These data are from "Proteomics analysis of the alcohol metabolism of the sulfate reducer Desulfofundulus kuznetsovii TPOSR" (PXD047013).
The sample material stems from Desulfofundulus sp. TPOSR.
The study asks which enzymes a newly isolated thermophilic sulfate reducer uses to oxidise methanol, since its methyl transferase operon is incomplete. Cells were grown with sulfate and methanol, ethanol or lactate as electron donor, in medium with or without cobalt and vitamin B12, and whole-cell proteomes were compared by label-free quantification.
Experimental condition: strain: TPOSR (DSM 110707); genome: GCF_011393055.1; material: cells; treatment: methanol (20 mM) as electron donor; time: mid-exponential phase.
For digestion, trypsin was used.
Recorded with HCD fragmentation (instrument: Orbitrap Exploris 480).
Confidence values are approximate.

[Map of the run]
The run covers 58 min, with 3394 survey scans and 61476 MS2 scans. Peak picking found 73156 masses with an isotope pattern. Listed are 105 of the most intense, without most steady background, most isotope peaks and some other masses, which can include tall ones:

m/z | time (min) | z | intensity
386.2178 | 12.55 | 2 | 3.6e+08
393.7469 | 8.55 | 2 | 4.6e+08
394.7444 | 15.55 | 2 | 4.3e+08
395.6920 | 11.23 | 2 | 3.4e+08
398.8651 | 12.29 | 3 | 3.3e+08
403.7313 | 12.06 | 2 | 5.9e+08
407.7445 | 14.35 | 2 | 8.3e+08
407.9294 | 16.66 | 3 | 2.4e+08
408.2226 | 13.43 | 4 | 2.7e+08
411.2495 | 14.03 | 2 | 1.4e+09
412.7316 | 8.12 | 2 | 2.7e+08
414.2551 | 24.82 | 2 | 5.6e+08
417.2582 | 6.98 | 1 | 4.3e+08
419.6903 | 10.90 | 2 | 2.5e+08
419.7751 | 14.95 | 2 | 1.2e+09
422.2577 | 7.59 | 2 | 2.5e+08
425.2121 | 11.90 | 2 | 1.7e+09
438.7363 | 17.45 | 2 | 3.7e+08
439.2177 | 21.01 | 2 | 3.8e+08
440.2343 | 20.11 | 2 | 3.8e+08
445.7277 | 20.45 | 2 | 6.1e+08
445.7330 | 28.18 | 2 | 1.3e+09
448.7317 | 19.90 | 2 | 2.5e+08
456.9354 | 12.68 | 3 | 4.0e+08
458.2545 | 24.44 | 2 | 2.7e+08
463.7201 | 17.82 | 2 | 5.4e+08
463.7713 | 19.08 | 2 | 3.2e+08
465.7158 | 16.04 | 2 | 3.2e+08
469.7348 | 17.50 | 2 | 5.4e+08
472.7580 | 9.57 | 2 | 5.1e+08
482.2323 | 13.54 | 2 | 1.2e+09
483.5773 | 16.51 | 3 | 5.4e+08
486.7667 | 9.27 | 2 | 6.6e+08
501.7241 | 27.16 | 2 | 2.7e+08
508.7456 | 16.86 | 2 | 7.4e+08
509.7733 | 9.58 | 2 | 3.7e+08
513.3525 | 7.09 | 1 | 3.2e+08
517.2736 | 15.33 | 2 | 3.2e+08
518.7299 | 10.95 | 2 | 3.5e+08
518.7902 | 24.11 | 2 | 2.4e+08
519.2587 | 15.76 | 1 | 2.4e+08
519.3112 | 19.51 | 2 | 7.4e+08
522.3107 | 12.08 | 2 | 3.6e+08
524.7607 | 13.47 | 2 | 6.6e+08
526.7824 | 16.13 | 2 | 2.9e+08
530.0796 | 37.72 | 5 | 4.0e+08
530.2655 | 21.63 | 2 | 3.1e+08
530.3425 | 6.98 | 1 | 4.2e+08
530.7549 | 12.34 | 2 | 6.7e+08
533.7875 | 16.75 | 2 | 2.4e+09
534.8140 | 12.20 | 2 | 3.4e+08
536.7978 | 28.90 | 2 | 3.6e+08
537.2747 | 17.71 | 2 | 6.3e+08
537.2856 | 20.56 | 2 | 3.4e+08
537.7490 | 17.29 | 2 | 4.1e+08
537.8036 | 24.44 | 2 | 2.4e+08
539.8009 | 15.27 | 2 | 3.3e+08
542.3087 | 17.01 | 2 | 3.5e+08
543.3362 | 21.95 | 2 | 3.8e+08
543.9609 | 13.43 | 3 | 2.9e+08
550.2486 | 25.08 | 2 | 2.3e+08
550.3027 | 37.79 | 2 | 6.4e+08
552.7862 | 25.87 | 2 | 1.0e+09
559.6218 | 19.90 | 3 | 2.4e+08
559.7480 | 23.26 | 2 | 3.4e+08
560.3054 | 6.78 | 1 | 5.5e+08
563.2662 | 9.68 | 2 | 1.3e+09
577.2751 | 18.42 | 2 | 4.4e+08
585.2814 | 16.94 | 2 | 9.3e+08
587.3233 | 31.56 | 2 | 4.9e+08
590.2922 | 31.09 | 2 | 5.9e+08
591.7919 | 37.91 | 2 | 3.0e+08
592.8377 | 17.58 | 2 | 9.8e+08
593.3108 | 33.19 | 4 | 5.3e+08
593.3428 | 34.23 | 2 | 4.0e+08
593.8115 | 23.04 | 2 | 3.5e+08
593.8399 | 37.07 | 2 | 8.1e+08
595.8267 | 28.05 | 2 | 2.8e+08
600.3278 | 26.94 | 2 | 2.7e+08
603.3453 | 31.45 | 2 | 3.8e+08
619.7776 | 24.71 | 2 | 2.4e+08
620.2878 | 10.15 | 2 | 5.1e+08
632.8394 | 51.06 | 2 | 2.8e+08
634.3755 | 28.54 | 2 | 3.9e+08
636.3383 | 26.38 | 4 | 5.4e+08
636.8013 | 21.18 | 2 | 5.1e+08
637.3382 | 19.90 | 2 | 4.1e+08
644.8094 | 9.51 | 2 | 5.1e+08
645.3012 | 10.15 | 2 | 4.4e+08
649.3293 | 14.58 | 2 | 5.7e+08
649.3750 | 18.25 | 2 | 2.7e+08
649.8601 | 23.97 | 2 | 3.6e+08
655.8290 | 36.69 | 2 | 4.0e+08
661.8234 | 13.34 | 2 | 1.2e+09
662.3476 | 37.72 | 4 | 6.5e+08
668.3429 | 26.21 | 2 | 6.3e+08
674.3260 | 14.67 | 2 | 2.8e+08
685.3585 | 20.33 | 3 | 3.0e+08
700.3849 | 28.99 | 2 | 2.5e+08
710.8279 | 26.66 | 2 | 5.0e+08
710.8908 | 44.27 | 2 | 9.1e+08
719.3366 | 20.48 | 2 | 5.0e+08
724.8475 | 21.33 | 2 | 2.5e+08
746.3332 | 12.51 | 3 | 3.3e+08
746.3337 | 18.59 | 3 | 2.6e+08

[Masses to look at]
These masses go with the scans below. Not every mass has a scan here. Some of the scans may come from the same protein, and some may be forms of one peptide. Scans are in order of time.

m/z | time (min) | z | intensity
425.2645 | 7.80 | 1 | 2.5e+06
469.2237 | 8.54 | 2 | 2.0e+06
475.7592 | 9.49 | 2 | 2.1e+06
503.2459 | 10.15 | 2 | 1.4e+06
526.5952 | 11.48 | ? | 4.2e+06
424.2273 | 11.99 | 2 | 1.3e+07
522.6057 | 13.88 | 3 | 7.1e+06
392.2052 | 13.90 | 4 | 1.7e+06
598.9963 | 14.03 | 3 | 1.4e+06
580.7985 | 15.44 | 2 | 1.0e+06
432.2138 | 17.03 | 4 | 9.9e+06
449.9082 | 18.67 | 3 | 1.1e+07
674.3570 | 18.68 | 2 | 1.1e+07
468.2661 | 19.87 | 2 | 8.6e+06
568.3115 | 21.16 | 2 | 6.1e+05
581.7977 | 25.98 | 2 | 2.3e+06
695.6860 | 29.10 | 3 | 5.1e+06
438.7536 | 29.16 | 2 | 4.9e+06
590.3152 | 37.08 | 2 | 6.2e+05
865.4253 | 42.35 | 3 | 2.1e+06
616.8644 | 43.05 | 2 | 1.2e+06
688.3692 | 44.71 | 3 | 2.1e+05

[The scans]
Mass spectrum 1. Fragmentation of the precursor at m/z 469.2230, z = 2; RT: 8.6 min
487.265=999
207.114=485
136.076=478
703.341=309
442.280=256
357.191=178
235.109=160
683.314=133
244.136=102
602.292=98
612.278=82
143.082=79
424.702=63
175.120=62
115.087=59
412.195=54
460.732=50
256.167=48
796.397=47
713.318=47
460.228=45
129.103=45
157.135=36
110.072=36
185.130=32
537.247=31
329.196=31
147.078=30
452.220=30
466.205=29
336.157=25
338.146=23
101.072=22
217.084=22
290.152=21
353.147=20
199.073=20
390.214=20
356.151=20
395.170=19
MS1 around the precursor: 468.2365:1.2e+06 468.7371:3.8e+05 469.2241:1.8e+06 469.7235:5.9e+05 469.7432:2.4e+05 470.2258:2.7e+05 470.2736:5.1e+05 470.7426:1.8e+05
Best hit: AYTDPSQR
Assignment confidence: fairly confident, 95%
Fragment annotation: y4 = 487.265, a2 = 207.114, imm(Y) = 136.076, y6 = 703.341, b2 = 235.109, y4(2+) = 244.136, y5 = 602.292, y7-18(2+) = 424.702, y1 = 175.120, b3 = 336.157, imm(Q) = 101.072, internal-TD = 217.084, internal-TD-18 = 199.073, y3 = 390.214

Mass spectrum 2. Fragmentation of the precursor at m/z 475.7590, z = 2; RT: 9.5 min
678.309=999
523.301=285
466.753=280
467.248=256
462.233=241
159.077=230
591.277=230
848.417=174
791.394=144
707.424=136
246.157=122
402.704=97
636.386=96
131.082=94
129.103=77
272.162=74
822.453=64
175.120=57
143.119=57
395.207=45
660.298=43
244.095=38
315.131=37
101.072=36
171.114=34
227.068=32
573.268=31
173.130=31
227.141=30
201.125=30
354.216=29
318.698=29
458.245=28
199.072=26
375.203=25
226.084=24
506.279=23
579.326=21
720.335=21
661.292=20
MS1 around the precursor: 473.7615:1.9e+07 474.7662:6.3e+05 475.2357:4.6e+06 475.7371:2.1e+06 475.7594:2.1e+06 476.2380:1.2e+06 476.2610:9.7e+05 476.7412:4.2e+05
Best hit: QDALGYRK
Assignment confidence: confident, 99%
Fragment annotation: y4 = 523.301, precursor-18(2+) = 466.753, precursor-17(2+) = 467.248, y6 = 707.424, b7(2+) = 402.704, y5 = 636.386, y1-18 = 129.103, y7 = 822.453, b2 = 244.095, b3 = 315.131, a1 = 101.072, b2-17 = 227.068, y6(2+) = 354.216, y5(2+) = 318.698, b2-18 = 226.084, y4-17 = 506.279

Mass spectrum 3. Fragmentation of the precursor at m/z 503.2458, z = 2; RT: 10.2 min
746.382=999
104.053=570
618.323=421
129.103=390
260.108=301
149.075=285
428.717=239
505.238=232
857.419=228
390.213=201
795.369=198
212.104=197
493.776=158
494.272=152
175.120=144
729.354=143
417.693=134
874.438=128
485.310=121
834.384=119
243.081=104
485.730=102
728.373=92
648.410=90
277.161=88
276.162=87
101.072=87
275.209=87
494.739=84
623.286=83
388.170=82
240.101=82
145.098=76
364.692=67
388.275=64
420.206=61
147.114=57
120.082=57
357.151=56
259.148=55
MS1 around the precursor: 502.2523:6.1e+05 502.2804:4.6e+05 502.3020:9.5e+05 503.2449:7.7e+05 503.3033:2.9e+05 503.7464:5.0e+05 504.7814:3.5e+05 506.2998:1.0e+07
Best hit: MQQLDNTR
Assignment confidence: confident, 99%
Fragment annotation: y6 = 746.382, imm(M) = 104.053, y5 = 618.323, b2 = 260.108, y7-18(2+) = 428.717, y4 = 505.238, y7-17 = 857.419, y3 = 390.213, y1 = 175.120, y6-17 = 729.354, y7 = 874.438, b2-17 = 243.081, y6-18 = 728.373, y2 = 276.162, imm(Q) = 101.072, precursor-17(2+) = 494.739, b3 = 388.170, y6-18(2+) = 364.692

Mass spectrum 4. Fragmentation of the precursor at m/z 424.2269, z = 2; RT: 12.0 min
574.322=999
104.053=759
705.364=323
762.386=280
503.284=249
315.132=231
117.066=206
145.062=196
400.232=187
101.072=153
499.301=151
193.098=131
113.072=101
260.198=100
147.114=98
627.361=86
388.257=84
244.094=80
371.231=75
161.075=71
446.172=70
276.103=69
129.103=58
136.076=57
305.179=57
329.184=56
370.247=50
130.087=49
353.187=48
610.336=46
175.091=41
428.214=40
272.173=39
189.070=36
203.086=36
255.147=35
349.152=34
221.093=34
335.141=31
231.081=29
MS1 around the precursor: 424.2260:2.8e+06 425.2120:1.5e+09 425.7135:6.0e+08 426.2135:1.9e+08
Best hit: GYQVGAPR
Assignment confidence: leaning, 80%
Fragment annotation: y4 = 400.232, imm(Q) = 101.072, y5 = 499.301, a2 = 193.098, y6 = 627.361, imm(Y) = 136.076, y6-17 = 610.336, y2 = 272.173, y2-17 = 255.147, b3 = 349.152, b2 = 221.093

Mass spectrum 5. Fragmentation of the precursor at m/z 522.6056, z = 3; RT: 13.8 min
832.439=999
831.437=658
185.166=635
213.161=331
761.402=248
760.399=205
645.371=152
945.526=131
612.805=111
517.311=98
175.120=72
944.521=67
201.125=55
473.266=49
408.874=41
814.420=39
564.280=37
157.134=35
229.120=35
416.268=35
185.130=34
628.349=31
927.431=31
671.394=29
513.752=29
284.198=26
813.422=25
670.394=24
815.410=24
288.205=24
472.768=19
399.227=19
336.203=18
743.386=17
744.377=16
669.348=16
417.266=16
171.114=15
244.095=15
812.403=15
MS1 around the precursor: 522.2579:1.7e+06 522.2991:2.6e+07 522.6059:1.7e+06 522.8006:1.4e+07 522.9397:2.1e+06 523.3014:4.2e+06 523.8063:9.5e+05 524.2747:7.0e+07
Best hit: EVLPTVDADDKAHR
Assignment confidence: fairly confident, 90%
Fragment annotation: y11(2+) = 612.805, y1 = 175.120, a2 = 201.125, y11(3+) = 408.874, y10(2+) = 564.280, b2 = 229.120, y8 = 927.431, y9(2+) = 513.752, y12(2+) = 669.348, y7 = 812.403

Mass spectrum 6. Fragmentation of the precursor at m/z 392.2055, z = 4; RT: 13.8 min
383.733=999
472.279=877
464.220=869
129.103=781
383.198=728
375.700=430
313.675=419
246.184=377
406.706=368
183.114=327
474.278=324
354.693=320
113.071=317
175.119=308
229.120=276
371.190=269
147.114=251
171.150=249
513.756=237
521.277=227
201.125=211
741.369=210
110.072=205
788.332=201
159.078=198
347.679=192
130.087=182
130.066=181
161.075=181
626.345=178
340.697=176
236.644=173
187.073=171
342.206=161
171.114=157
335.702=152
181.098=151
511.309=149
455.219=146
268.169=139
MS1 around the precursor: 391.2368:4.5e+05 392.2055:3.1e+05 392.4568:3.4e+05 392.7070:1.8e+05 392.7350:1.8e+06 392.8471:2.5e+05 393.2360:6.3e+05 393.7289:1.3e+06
Same neutral mass as scan 5, in a different charge state and at about the same time. The peaks in common include that scan's b2, y1 and y9(2+).
Best hit: EVLPTVDADDKAHR
Assignment confidence: confident, 99%
Fragment annotation: y8(2+) = 464.220, y5(2+) = 313.675, y7(2+) = 406.706, y1 = 175.119, b2 = 229.120, y6(2+) = 371.190, y9(2+) = 513.756, a2 = 201.125, y6 = 741.369, imm(H) = 110.072, y5 = 626.345, b3 = 342.206, y4 = 511.309, y8-18(2+) = 455.219

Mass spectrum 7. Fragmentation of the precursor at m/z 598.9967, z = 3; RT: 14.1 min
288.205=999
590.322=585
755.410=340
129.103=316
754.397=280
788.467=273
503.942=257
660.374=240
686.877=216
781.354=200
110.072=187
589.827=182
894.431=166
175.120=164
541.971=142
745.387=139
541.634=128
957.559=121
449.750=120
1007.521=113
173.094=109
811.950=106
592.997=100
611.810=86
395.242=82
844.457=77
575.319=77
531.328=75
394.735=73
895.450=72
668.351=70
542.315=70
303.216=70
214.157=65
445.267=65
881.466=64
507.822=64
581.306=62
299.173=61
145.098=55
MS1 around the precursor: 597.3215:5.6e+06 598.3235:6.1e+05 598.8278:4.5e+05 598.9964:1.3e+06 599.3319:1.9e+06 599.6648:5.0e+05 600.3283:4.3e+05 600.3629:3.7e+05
Best hit: ATLHNEDIIKEKDIR
Assignment confidence: confident, 99%
Fragment annotation: y2 = 288.205, y12(2+) = 755.410, b13(2+) = 754.397, y6 = 788.467, y12(3+) = 503.942, y5 = 660.374, y11(2+) = 686.877, b7 = 781.354, imm(H) = 110.072, b8 = 894.431, y1 = 175.120, y13(3+)+i = 541.971, b13-18(2+) = 745.387, y13(3+) = 541.634, b9 = 1007.521, b2 = 173.094, y13(2+) = 811.950, precursor-18(3+) = 592.997, y14(3+) = 575.319, y4 = 531.328, y6(2+) = 394.735, y8(2+) = 507.822, a2 = 145.098

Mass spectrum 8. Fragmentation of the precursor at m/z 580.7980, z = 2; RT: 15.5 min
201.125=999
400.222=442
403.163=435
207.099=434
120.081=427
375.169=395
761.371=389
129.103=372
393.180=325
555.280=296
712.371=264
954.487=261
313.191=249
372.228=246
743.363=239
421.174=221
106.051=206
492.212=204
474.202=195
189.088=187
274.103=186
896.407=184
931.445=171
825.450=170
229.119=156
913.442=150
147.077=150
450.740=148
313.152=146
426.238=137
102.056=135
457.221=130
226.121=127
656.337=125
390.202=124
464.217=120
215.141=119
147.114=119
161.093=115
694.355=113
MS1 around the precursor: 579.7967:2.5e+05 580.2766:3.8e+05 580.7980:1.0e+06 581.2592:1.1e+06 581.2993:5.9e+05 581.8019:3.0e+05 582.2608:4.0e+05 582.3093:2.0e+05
Best hit: DKGVPNTLETS
Assignment confidence: confident, 99%
Fragment annotation: b4 = 400.222, y2 = 207.099, y7 = 761.371, internal-PNTLE = 555.280, b7 = 712.371, b9 = 954.487, a4 = 372.228, y7-18 = 743.363, y1 = 106.051, y2-18 = 189.088, b8 = 825.450, internal-PNT = 313.152, internal-PNTL = 426.238, imm(E) = 102.056, b2-18 = 226.121, b7-18 = 694.355

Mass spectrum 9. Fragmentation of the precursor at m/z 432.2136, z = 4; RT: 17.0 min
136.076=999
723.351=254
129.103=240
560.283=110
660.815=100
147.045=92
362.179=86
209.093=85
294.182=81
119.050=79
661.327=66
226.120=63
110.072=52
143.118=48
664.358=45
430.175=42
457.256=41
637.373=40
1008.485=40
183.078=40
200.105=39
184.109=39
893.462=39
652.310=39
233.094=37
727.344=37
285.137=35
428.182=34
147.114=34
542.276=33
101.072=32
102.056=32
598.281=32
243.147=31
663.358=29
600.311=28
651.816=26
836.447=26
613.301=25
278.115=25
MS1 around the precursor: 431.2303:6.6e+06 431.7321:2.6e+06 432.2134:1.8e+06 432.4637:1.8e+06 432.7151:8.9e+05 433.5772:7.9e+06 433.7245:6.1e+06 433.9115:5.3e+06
Best hit: YNKPSQDGLYEHFK
Assignment confidence: confident, 99%
Fragment annotation: imm(Y) = 136.076, y5 = 723.351, y1-18 = 129.103, y4 = 560.283, y11(2+) = 660.815, y5(2+) = 362.179, y2 = 294.182, imm(H) = 110.072, internal-YEH = 430.175, y8 = 1008.485, y7 = 893.462, y11-17(2+) = 652.310, internal-HF = 285.137, internal-PSQD = 428.182, y1 = 147.114, y4-18 = 542.276, imm(Q) = 101.072, imm(E) = 102.056, internal-NK = 243.147, y11-18(2+) = 651.816, y6 = 836.447, b2 = 278.115

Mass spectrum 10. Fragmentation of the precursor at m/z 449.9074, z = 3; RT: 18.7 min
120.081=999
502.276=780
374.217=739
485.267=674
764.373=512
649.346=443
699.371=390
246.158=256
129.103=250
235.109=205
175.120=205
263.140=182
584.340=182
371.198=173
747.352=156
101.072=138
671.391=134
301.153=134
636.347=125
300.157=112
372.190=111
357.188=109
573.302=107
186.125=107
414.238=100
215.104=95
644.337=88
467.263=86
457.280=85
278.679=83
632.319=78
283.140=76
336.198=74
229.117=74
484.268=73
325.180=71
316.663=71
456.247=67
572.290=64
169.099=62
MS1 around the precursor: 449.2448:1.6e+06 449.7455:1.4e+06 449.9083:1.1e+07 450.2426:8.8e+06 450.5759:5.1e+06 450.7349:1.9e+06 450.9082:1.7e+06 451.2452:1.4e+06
Best hit: GKDLAVDFQQAR
Assignment confidence: confident, 99%
Fragment annotation: imm(F) = 120.081, y4 = 502.276, y3 = 374.217, y6 = 764.373, y5 = 649.346, b7 = 699.371, y2 = 246.158, y1 = 175.120, b6 = 584.340, y6-17 = 747.352, imm(Q) = 101.072, b3 = 301.153, internal-DLA = 300.157, y3-17 = 357.188, b2 = 186.125, b4 = 414.238, internal-VD = 215.104, b5-18 = 467.263, y5-17 = 632.319, b3-18 = 283.140, y4-18 = 484.268, y5(2+) = 325.180, y5-17(2+) = 316.663, b2-17 = 169.099

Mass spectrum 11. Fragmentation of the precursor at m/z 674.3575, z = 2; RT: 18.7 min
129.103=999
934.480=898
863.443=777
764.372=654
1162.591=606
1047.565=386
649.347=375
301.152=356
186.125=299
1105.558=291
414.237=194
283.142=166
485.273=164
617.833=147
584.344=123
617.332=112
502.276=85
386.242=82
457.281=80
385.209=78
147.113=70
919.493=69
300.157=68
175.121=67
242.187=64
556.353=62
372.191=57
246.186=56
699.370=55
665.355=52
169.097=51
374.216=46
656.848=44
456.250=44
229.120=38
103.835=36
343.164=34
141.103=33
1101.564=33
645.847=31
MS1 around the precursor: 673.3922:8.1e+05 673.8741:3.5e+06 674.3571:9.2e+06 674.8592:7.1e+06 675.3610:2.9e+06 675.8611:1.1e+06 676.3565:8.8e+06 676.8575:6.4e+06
Same neutral mass as scan 10, in a different charge state and at about the same time. Shared peaks include that scan's b4, b6, b7, y1, y3, y4, y5 and y6.
Best hit: GKDLAVDFQQAR
Assignment confidence: confident, 99%
Fragment annotation: y8 = 934.480, y7 = 863.443, y6 = 764.372, y10 = 1162.591, y9 = 1047.565, y5 = 649.347, b3 = 301.152, b2 = 186.125, b4 = 414.237, b3-18 = 283.142, b5 = 485.273, b6 = 584.344, y4 = 502.276, a4 = 386.242, a5 = 457.281, internal-DLA = 300.157, y1 = 175.121, b7 = 699.370, precursor-18(2+) = 665.355, b2-17 = 169.097, y3 = 374.216, internal-DL = 229.120, y11(2+) = 645.847

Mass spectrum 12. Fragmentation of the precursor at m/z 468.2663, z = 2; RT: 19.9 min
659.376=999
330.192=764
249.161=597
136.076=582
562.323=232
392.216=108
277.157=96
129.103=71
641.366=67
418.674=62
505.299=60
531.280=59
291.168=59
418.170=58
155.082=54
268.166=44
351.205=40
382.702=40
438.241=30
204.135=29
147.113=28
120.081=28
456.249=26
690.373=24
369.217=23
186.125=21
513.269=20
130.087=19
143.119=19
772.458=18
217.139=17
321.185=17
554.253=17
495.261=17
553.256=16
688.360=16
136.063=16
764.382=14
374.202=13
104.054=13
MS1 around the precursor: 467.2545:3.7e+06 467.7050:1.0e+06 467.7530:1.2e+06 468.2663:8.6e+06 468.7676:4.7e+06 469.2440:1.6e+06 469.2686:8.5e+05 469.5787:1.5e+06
Best hit: YLPGLTSGK
Assignment confidence: confident, 99%
Fragment annotation: y7 = 659.376, y7(2+) = 330.192, a2 = 249.161, imm(Y) = 136.076, y6 = 562.323, y4 = 392.216, b2 = 277.157, y1-18 = 129.103, y7-18 = 641.366, y5 = 505.299, y3 = 291.168, internal-PG = 155.082, internal-LPG = 268.166, y2 = 204.135, y1 = 147.113, internal-PGLTS = 456.249, internal-PGLT = 369.217, y2-18 = 186.125, internal-PGLTSG = 513.269, y1-17 = 130.087, y8 = 772.458, y7-18(2+) = 321.185, y4-18 = 374.202

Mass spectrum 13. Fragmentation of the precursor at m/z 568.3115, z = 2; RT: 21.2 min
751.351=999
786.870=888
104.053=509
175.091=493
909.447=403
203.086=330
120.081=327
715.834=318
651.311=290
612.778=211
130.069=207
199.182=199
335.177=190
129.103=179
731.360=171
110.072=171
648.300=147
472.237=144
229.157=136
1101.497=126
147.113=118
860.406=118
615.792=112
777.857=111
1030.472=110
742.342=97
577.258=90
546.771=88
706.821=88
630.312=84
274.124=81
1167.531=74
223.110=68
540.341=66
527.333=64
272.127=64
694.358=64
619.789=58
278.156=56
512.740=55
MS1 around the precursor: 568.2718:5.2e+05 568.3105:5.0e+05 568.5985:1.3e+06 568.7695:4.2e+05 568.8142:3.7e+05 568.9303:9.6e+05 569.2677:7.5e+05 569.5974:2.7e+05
Best hit: IISQDALGYR
Assignment confidence: tentative, 55%
Fragment annotation: y8 = 909.447, a2 = 199.182, y6 = 694.358

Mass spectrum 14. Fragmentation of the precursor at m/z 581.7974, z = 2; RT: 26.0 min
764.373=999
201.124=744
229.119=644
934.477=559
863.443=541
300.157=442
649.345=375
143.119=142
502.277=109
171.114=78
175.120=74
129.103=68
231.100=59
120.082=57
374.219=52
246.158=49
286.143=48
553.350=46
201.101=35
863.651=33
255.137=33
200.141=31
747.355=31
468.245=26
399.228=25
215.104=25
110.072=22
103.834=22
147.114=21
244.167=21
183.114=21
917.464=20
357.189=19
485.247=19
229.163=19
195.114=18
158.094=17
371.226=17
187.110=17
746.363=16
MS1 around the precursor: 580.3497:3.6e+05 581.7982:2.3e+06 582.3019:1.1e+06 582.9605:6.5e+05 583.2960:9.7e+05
Relative to scan 10, this peptide measures about 185.12 Da lighter. The peaks in common include scan 10's y1, y2, y3, y4, y5 and y6. Moved by the same mass: that scan's b4 to 229.119 (b2 here), b6 to 399.228 (b4 here).
Best hit: DLAVDFQQAR
Assignment confidence: confident, 99%
Fragment annotation: y6 = 764.373, a2 = 201.124, b2 = 229.119, y8 = 934.477, y7 = 863.443, b3 = 300.157, y5 = 649.345, internal-AV-28 = 143.119, y4 = 502.277, internal-AV = 171.114, y1 = 175.120, imm(F) = 120.082, y3 = 374.219, y2 = 246.158, internal-AVD = 286.143, b4 = 399.228, internal-VD = 215.104, y3-17 = 357.189, y4-17 = 485.247, y1-17 = 158.094, internal-VD-28 = 187.110, y6-18 = 746.363

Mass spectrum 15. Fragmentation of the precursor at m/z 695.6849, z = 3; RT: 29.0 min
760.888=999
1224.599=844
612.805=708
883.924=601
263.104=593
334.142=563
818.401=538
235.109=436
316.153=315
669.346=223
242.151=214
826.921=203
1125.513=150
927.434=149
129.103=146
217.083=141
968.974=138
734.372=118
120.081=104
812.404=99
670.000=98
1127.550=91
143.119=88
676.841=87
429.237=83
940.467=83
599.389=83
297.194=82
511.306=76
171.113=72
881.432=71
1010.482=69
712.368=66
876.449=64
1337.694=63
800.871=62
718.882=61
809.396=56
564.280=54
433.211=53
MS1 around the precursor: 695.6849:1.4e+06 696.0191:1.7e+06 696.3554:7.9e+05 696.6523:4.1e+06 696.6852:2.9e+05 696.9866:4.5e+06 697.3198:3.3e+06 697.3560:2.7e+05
Against scan 5, this peptide measures about 519.24 Da heavier. The peaks in common include that scan's y7, y8, y10(2+), y11(2+) and y12(2+).
Best hit: DFAVSEVLPTVDADDKAHR
Assignment confidence: confident, 99%
Fragment annotation: y11 = 1224.599, y11(2+) = 612.805, b2 = 263.104, b3 = 334.142, y15-17(2+) = 818.401, a2 = 235.109, internal-VSE = 316.153, y12(2+) = 669.346, y15(2+) = 826.921, y8 = 927.434, internal-SE = 217.083, imm(F) = 120.081, y7 = 812.404, y10 = 1127.550, internal-AV-28 = 143.119, internal-SEVL = 429.237, internal-AV = 171.113, y16(2+) = 876.449, y12 = 1337.694, y13(2+) = 718.882, y10(2+) = 564.280, b4 = 433.211

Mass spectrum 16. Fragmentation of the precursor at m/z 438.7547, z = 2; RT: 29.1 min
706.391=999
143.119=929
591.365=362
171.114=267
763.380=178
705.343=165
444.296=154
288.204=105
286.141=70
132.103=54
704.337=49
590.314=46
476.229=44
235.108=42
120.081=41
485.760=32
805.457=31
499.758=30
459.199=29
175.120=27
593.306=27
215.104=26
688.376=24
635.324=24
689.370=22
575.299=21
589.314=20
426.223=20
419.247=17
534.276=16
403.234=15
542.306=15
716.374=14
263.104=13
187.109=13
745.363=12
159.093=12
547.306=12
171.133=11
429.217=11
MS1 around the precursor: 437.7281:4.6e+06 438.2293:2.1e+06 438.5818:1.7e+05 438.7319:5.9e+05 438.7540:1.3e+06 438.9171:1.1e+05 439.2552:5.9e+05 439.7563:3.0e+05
Best hit: AVDFGRVL
Assignment confidence: confident, 98%
Fragment annotation: y6 = 706.391, a2 = 143.119, y5 = 591.365, b2 = 171.114, y4 = 444.296, b3 = 286.141, y1 = 132.103, internal-DFGR = 476.229, internal-DF-28 = 235.108, imm(F) = 120.081, y7 = 805.457, internal-VD = 215.104, y6-18 = 688.376, y6-17 = 689.370, y7(2+) = 403.234, internal-DF = 263.104, internal-VD-28 = 187.109

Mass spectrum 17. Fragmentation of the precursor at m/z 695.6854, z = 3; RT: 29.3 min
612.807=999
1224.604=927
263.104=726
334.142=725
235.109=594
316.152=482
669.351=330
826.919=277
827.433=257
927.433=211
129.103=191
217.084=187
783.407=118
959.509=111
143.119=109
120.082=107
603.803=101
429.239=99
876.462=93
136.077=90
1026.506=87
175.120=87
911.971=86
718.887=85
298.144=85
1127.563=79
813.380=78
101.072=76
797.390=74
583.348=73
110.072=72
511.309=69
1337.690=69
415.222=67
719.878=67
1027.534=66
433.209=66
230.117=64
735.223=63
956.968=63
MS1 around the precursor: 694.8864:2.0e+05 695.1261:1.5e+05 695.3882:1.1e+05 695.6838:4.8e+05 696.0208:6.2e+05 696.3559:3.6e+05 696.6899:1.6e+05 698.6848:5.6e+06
Same precursor as scan 15 and at about the same time. Recurring here: scan 15's y10, y11, y11(2+), y12, y12(2+), y13(2+), y15(2+) and y16(2+).
Best hit: DFAVSEVLPTVDADDKAHR
Assignment confidence: confident, 99%
Fragment annotation: y11(2+) = 612.807, y11 = 1224.604, b2 = 263.104, b3 = 334.142, a2 = 235.109, internal-VSE = 316.152, y12(2+) = 669.351, y15(2+) = 826.919, y8 = 927.433, internal-SE = 217.084, y14(2+) = 783.407, imm(F) = 120.082, y11-18(2+) = 603.803, internal-SEVL = 429.239, y16(2+) = 876.462, y9 = 1026.506, y1 = 175.120, y17(2+) = 911.971, y13(2+) = 718.887, internal-VSE-18 = 298.144, y10 = 1127.563, imm(H) = 110.072, y4 = 511.309, y12 = 1337.690, internal-VSEV = 415.222, b4 = 433.209

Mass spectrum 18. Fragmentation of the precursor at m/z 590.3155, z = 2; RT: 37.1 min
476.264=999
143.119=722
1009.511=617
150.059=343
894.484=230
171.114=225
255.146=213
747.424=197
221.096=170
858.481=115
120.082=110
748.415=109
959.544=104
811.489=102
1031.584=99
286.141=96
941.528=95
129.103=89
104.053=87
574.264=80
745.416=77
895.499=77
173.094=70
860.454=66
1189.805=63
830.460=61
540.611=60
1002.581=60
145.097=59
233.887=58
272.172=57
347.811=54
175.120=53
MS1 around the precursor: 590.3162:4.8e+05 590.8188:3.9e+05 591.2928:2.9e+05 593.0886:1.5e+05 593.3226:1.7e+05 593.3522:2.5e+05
Relative to scan 16, the neutral mass is about 303.12 Da heavier. Shared peaks include scan 16's b2 and b3. Moved by the same mass: scan 16's y4 to 747.424 (y7 here), y5 to 894.484 (y8 here), y6 to 1009.511 (y9 here).
Best hit: AVDFGRVLTAM
Assignment confidence: confident, 99%
Fragment annotation: a2 = 143.119, y9 = 1009.511, y1 = 150.059, y8 = 894.484, b2 = 171.114, y7 = 747.424, y2 = 221.096, b8 = 858.481, imm(F) = 120.082, b9 = 959.544, b3 = 286.141, b9-18 = 941.528, imm(M) = 104.053, internal-TA = 173.094, internal-TA-28 = 145.097

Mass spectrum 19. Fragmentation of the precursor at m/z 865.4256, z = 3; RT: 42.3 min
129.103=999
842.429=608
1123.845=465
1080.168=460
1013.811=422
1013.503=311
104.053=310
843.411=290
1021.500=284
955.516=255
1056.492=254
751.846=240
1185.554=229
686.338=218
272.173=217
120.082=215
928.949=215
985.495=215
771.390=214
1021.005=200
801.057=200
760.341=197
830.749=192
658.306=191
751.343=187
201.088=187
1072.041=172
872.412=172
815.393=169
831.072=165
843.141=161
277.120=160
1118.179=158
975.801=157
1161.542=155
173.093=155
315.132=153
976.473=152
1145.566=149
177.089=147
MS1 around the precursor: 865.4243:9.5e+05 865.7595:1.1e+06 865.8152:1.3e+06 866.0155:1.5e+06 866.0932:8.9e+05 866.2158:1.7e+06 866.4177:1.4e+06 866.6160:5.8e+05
Best hit: no reliable match

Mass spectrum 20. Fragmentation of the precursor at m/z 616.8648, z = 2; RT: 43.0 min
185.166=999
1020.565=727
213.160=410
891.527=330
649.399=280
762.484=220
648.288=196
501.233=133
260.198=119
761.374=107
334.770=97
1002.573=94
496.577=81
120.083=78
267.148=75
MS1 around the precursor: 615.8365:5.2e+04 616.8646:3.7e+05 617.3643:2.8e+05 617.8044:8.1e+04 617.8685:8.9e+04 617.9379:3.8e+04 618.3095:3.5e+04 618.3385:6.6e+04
Best hit: LVEEIFEIIK
Assignment confidence: confident, 99%
Fragment annotation: a2 = 185.166, y8 = 1020.565, b2 = 213.160, y7 = 891.527, y5 = 649.399, y6 = 762.484, y2 = 260.198, y8-18 = 1002.573, imm(F) = 120.083

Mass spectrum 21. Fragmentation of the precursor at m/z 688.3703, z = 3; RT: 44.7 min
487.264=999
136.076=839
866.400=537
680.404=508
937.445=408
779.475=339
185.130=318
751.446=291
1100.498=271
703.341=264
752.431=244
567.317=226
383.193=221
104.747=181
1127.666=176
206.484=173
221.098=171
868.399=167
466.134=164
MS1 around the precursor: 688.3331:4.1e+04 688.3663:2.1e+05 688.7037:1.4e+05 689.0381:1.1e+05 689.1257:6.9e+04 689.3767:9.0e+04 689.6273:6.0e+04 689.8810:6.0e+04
Best hit: LAPVADIALVYAYTDPSQR
Assignment confidence: confident, 99%
Fragment annotation: y4 = 487.264, imm(Y) = 136.076, y7 = 866.400, b7 = 680.404, y8 = 937.445, b2 = 185.130, b8 = 751.446, y9 = 1100.498, y6 = 703.341, b6 = 567.317, internal-PVAD = 383.193

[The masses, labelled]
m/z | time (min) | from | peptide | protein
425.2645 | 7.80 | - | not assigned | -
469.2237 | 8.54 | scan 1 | AYTDPSQR | Glutaryl-CoA dehydrogenase (Non-decarboxylating) (A0A1M6A4N6)
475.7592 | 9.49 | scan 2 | QDALGYRK | Glutaryl-CoA dehydrogenase (Non-decarboxylating) (A0A1M6A4N6)
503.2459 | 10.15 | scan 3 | MQQLDNTR | Glutaryl-CoA dehydrogenase (Non-decarboxylating) (A0A1M6A4N6)
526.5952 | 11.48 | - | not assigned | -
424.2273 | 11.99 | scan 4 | GYQVGAPR (uncertain) | dapA, if the peptide is right
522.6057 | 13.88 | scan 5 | EVLPTVDADDKAHR | Glutaryl-CoA dehydrogenase (Non-decarboxylating) (A0A1M6A4N6)
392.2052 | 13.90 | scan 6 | EVLPTVDADDKAHR | Glutaryl-CoA dehydrogenase (Non-decarboxylating) (A0A1M6A4N6)
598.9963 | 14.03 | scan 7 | ATLHNEDIIKEKDIR | ligA
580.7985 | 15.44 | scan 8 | DKGVPNTLETS | a variant or close relative of Glutaryl-CoA dehydrogenase (Non-decarboxylating) (A0A1M6A4N6)
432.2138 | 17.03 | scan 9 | YNKPSQDGLYEHFK | dapA
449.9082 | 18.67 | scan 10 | GKDLAVDFQQAR | dapA
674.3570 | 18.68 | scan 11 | GKDLAVDFQQAR | dapA
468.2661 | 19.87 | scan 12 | YLPGLTSGK | Glutaryl-CoA dehydrogenase (Non-decarboxylating) (A0A1M6A4N6)
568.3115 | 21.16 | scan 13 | IISQDALGYR (uncertain) | Glutaryl-CoA dehydrogenase (Non-decarboxylating) (A0A1M6A4N6), if the peptide is right
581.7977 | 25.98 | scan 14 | DLAVDFQQAR | dapA
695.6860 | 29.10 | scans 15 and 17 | DFAVSEVLPTVDADDKAHR | Glutaryl-CoA dehydrogenase (Non-decarboxylating) (A0A1M6A4N6)
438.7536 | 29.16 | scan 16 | AVDFGRVL | dapA
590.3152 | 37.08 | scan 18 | AVDFGRVLTAM | dapA
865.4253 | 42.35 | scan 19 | not assigned | -
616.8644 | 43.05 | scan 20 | LVEEIFEIIK | Amino acid/amide ABC transporter ATP-binding protein 2, HAAT family (A0A1M6DIN8)
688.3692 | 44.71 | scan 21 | LAPVADIALVYAYTDPSQR | Glutaryl-CoA dehydrogenase (Non-decarboxylating) (A0A1M6A4N6)

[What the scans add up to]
- Scans 1, 2, 3, 5, 6, 8, 12, 15, 17 and 21: 8 peptides of Glutaryl-CoA dehydrogenase (Non-decarboxylating) (SAMN02745219_00003, A0A1M6A4N6, Desulfofundulus thermosubterraneus) or of its close relatives. Scan 13 may belong here too.
- Scans 9, 10, 11, 14, 16 and 18: 5 peptides of 4-hydroxy-tetrahydrodipicolinate synthase (dapA, A0A1M6B6J5, Desulfofundulus thermosubterraneus). These scans cover residues 2-12, 17-28 and 110-123 of its 294 residues. Scan 4 may belong here too.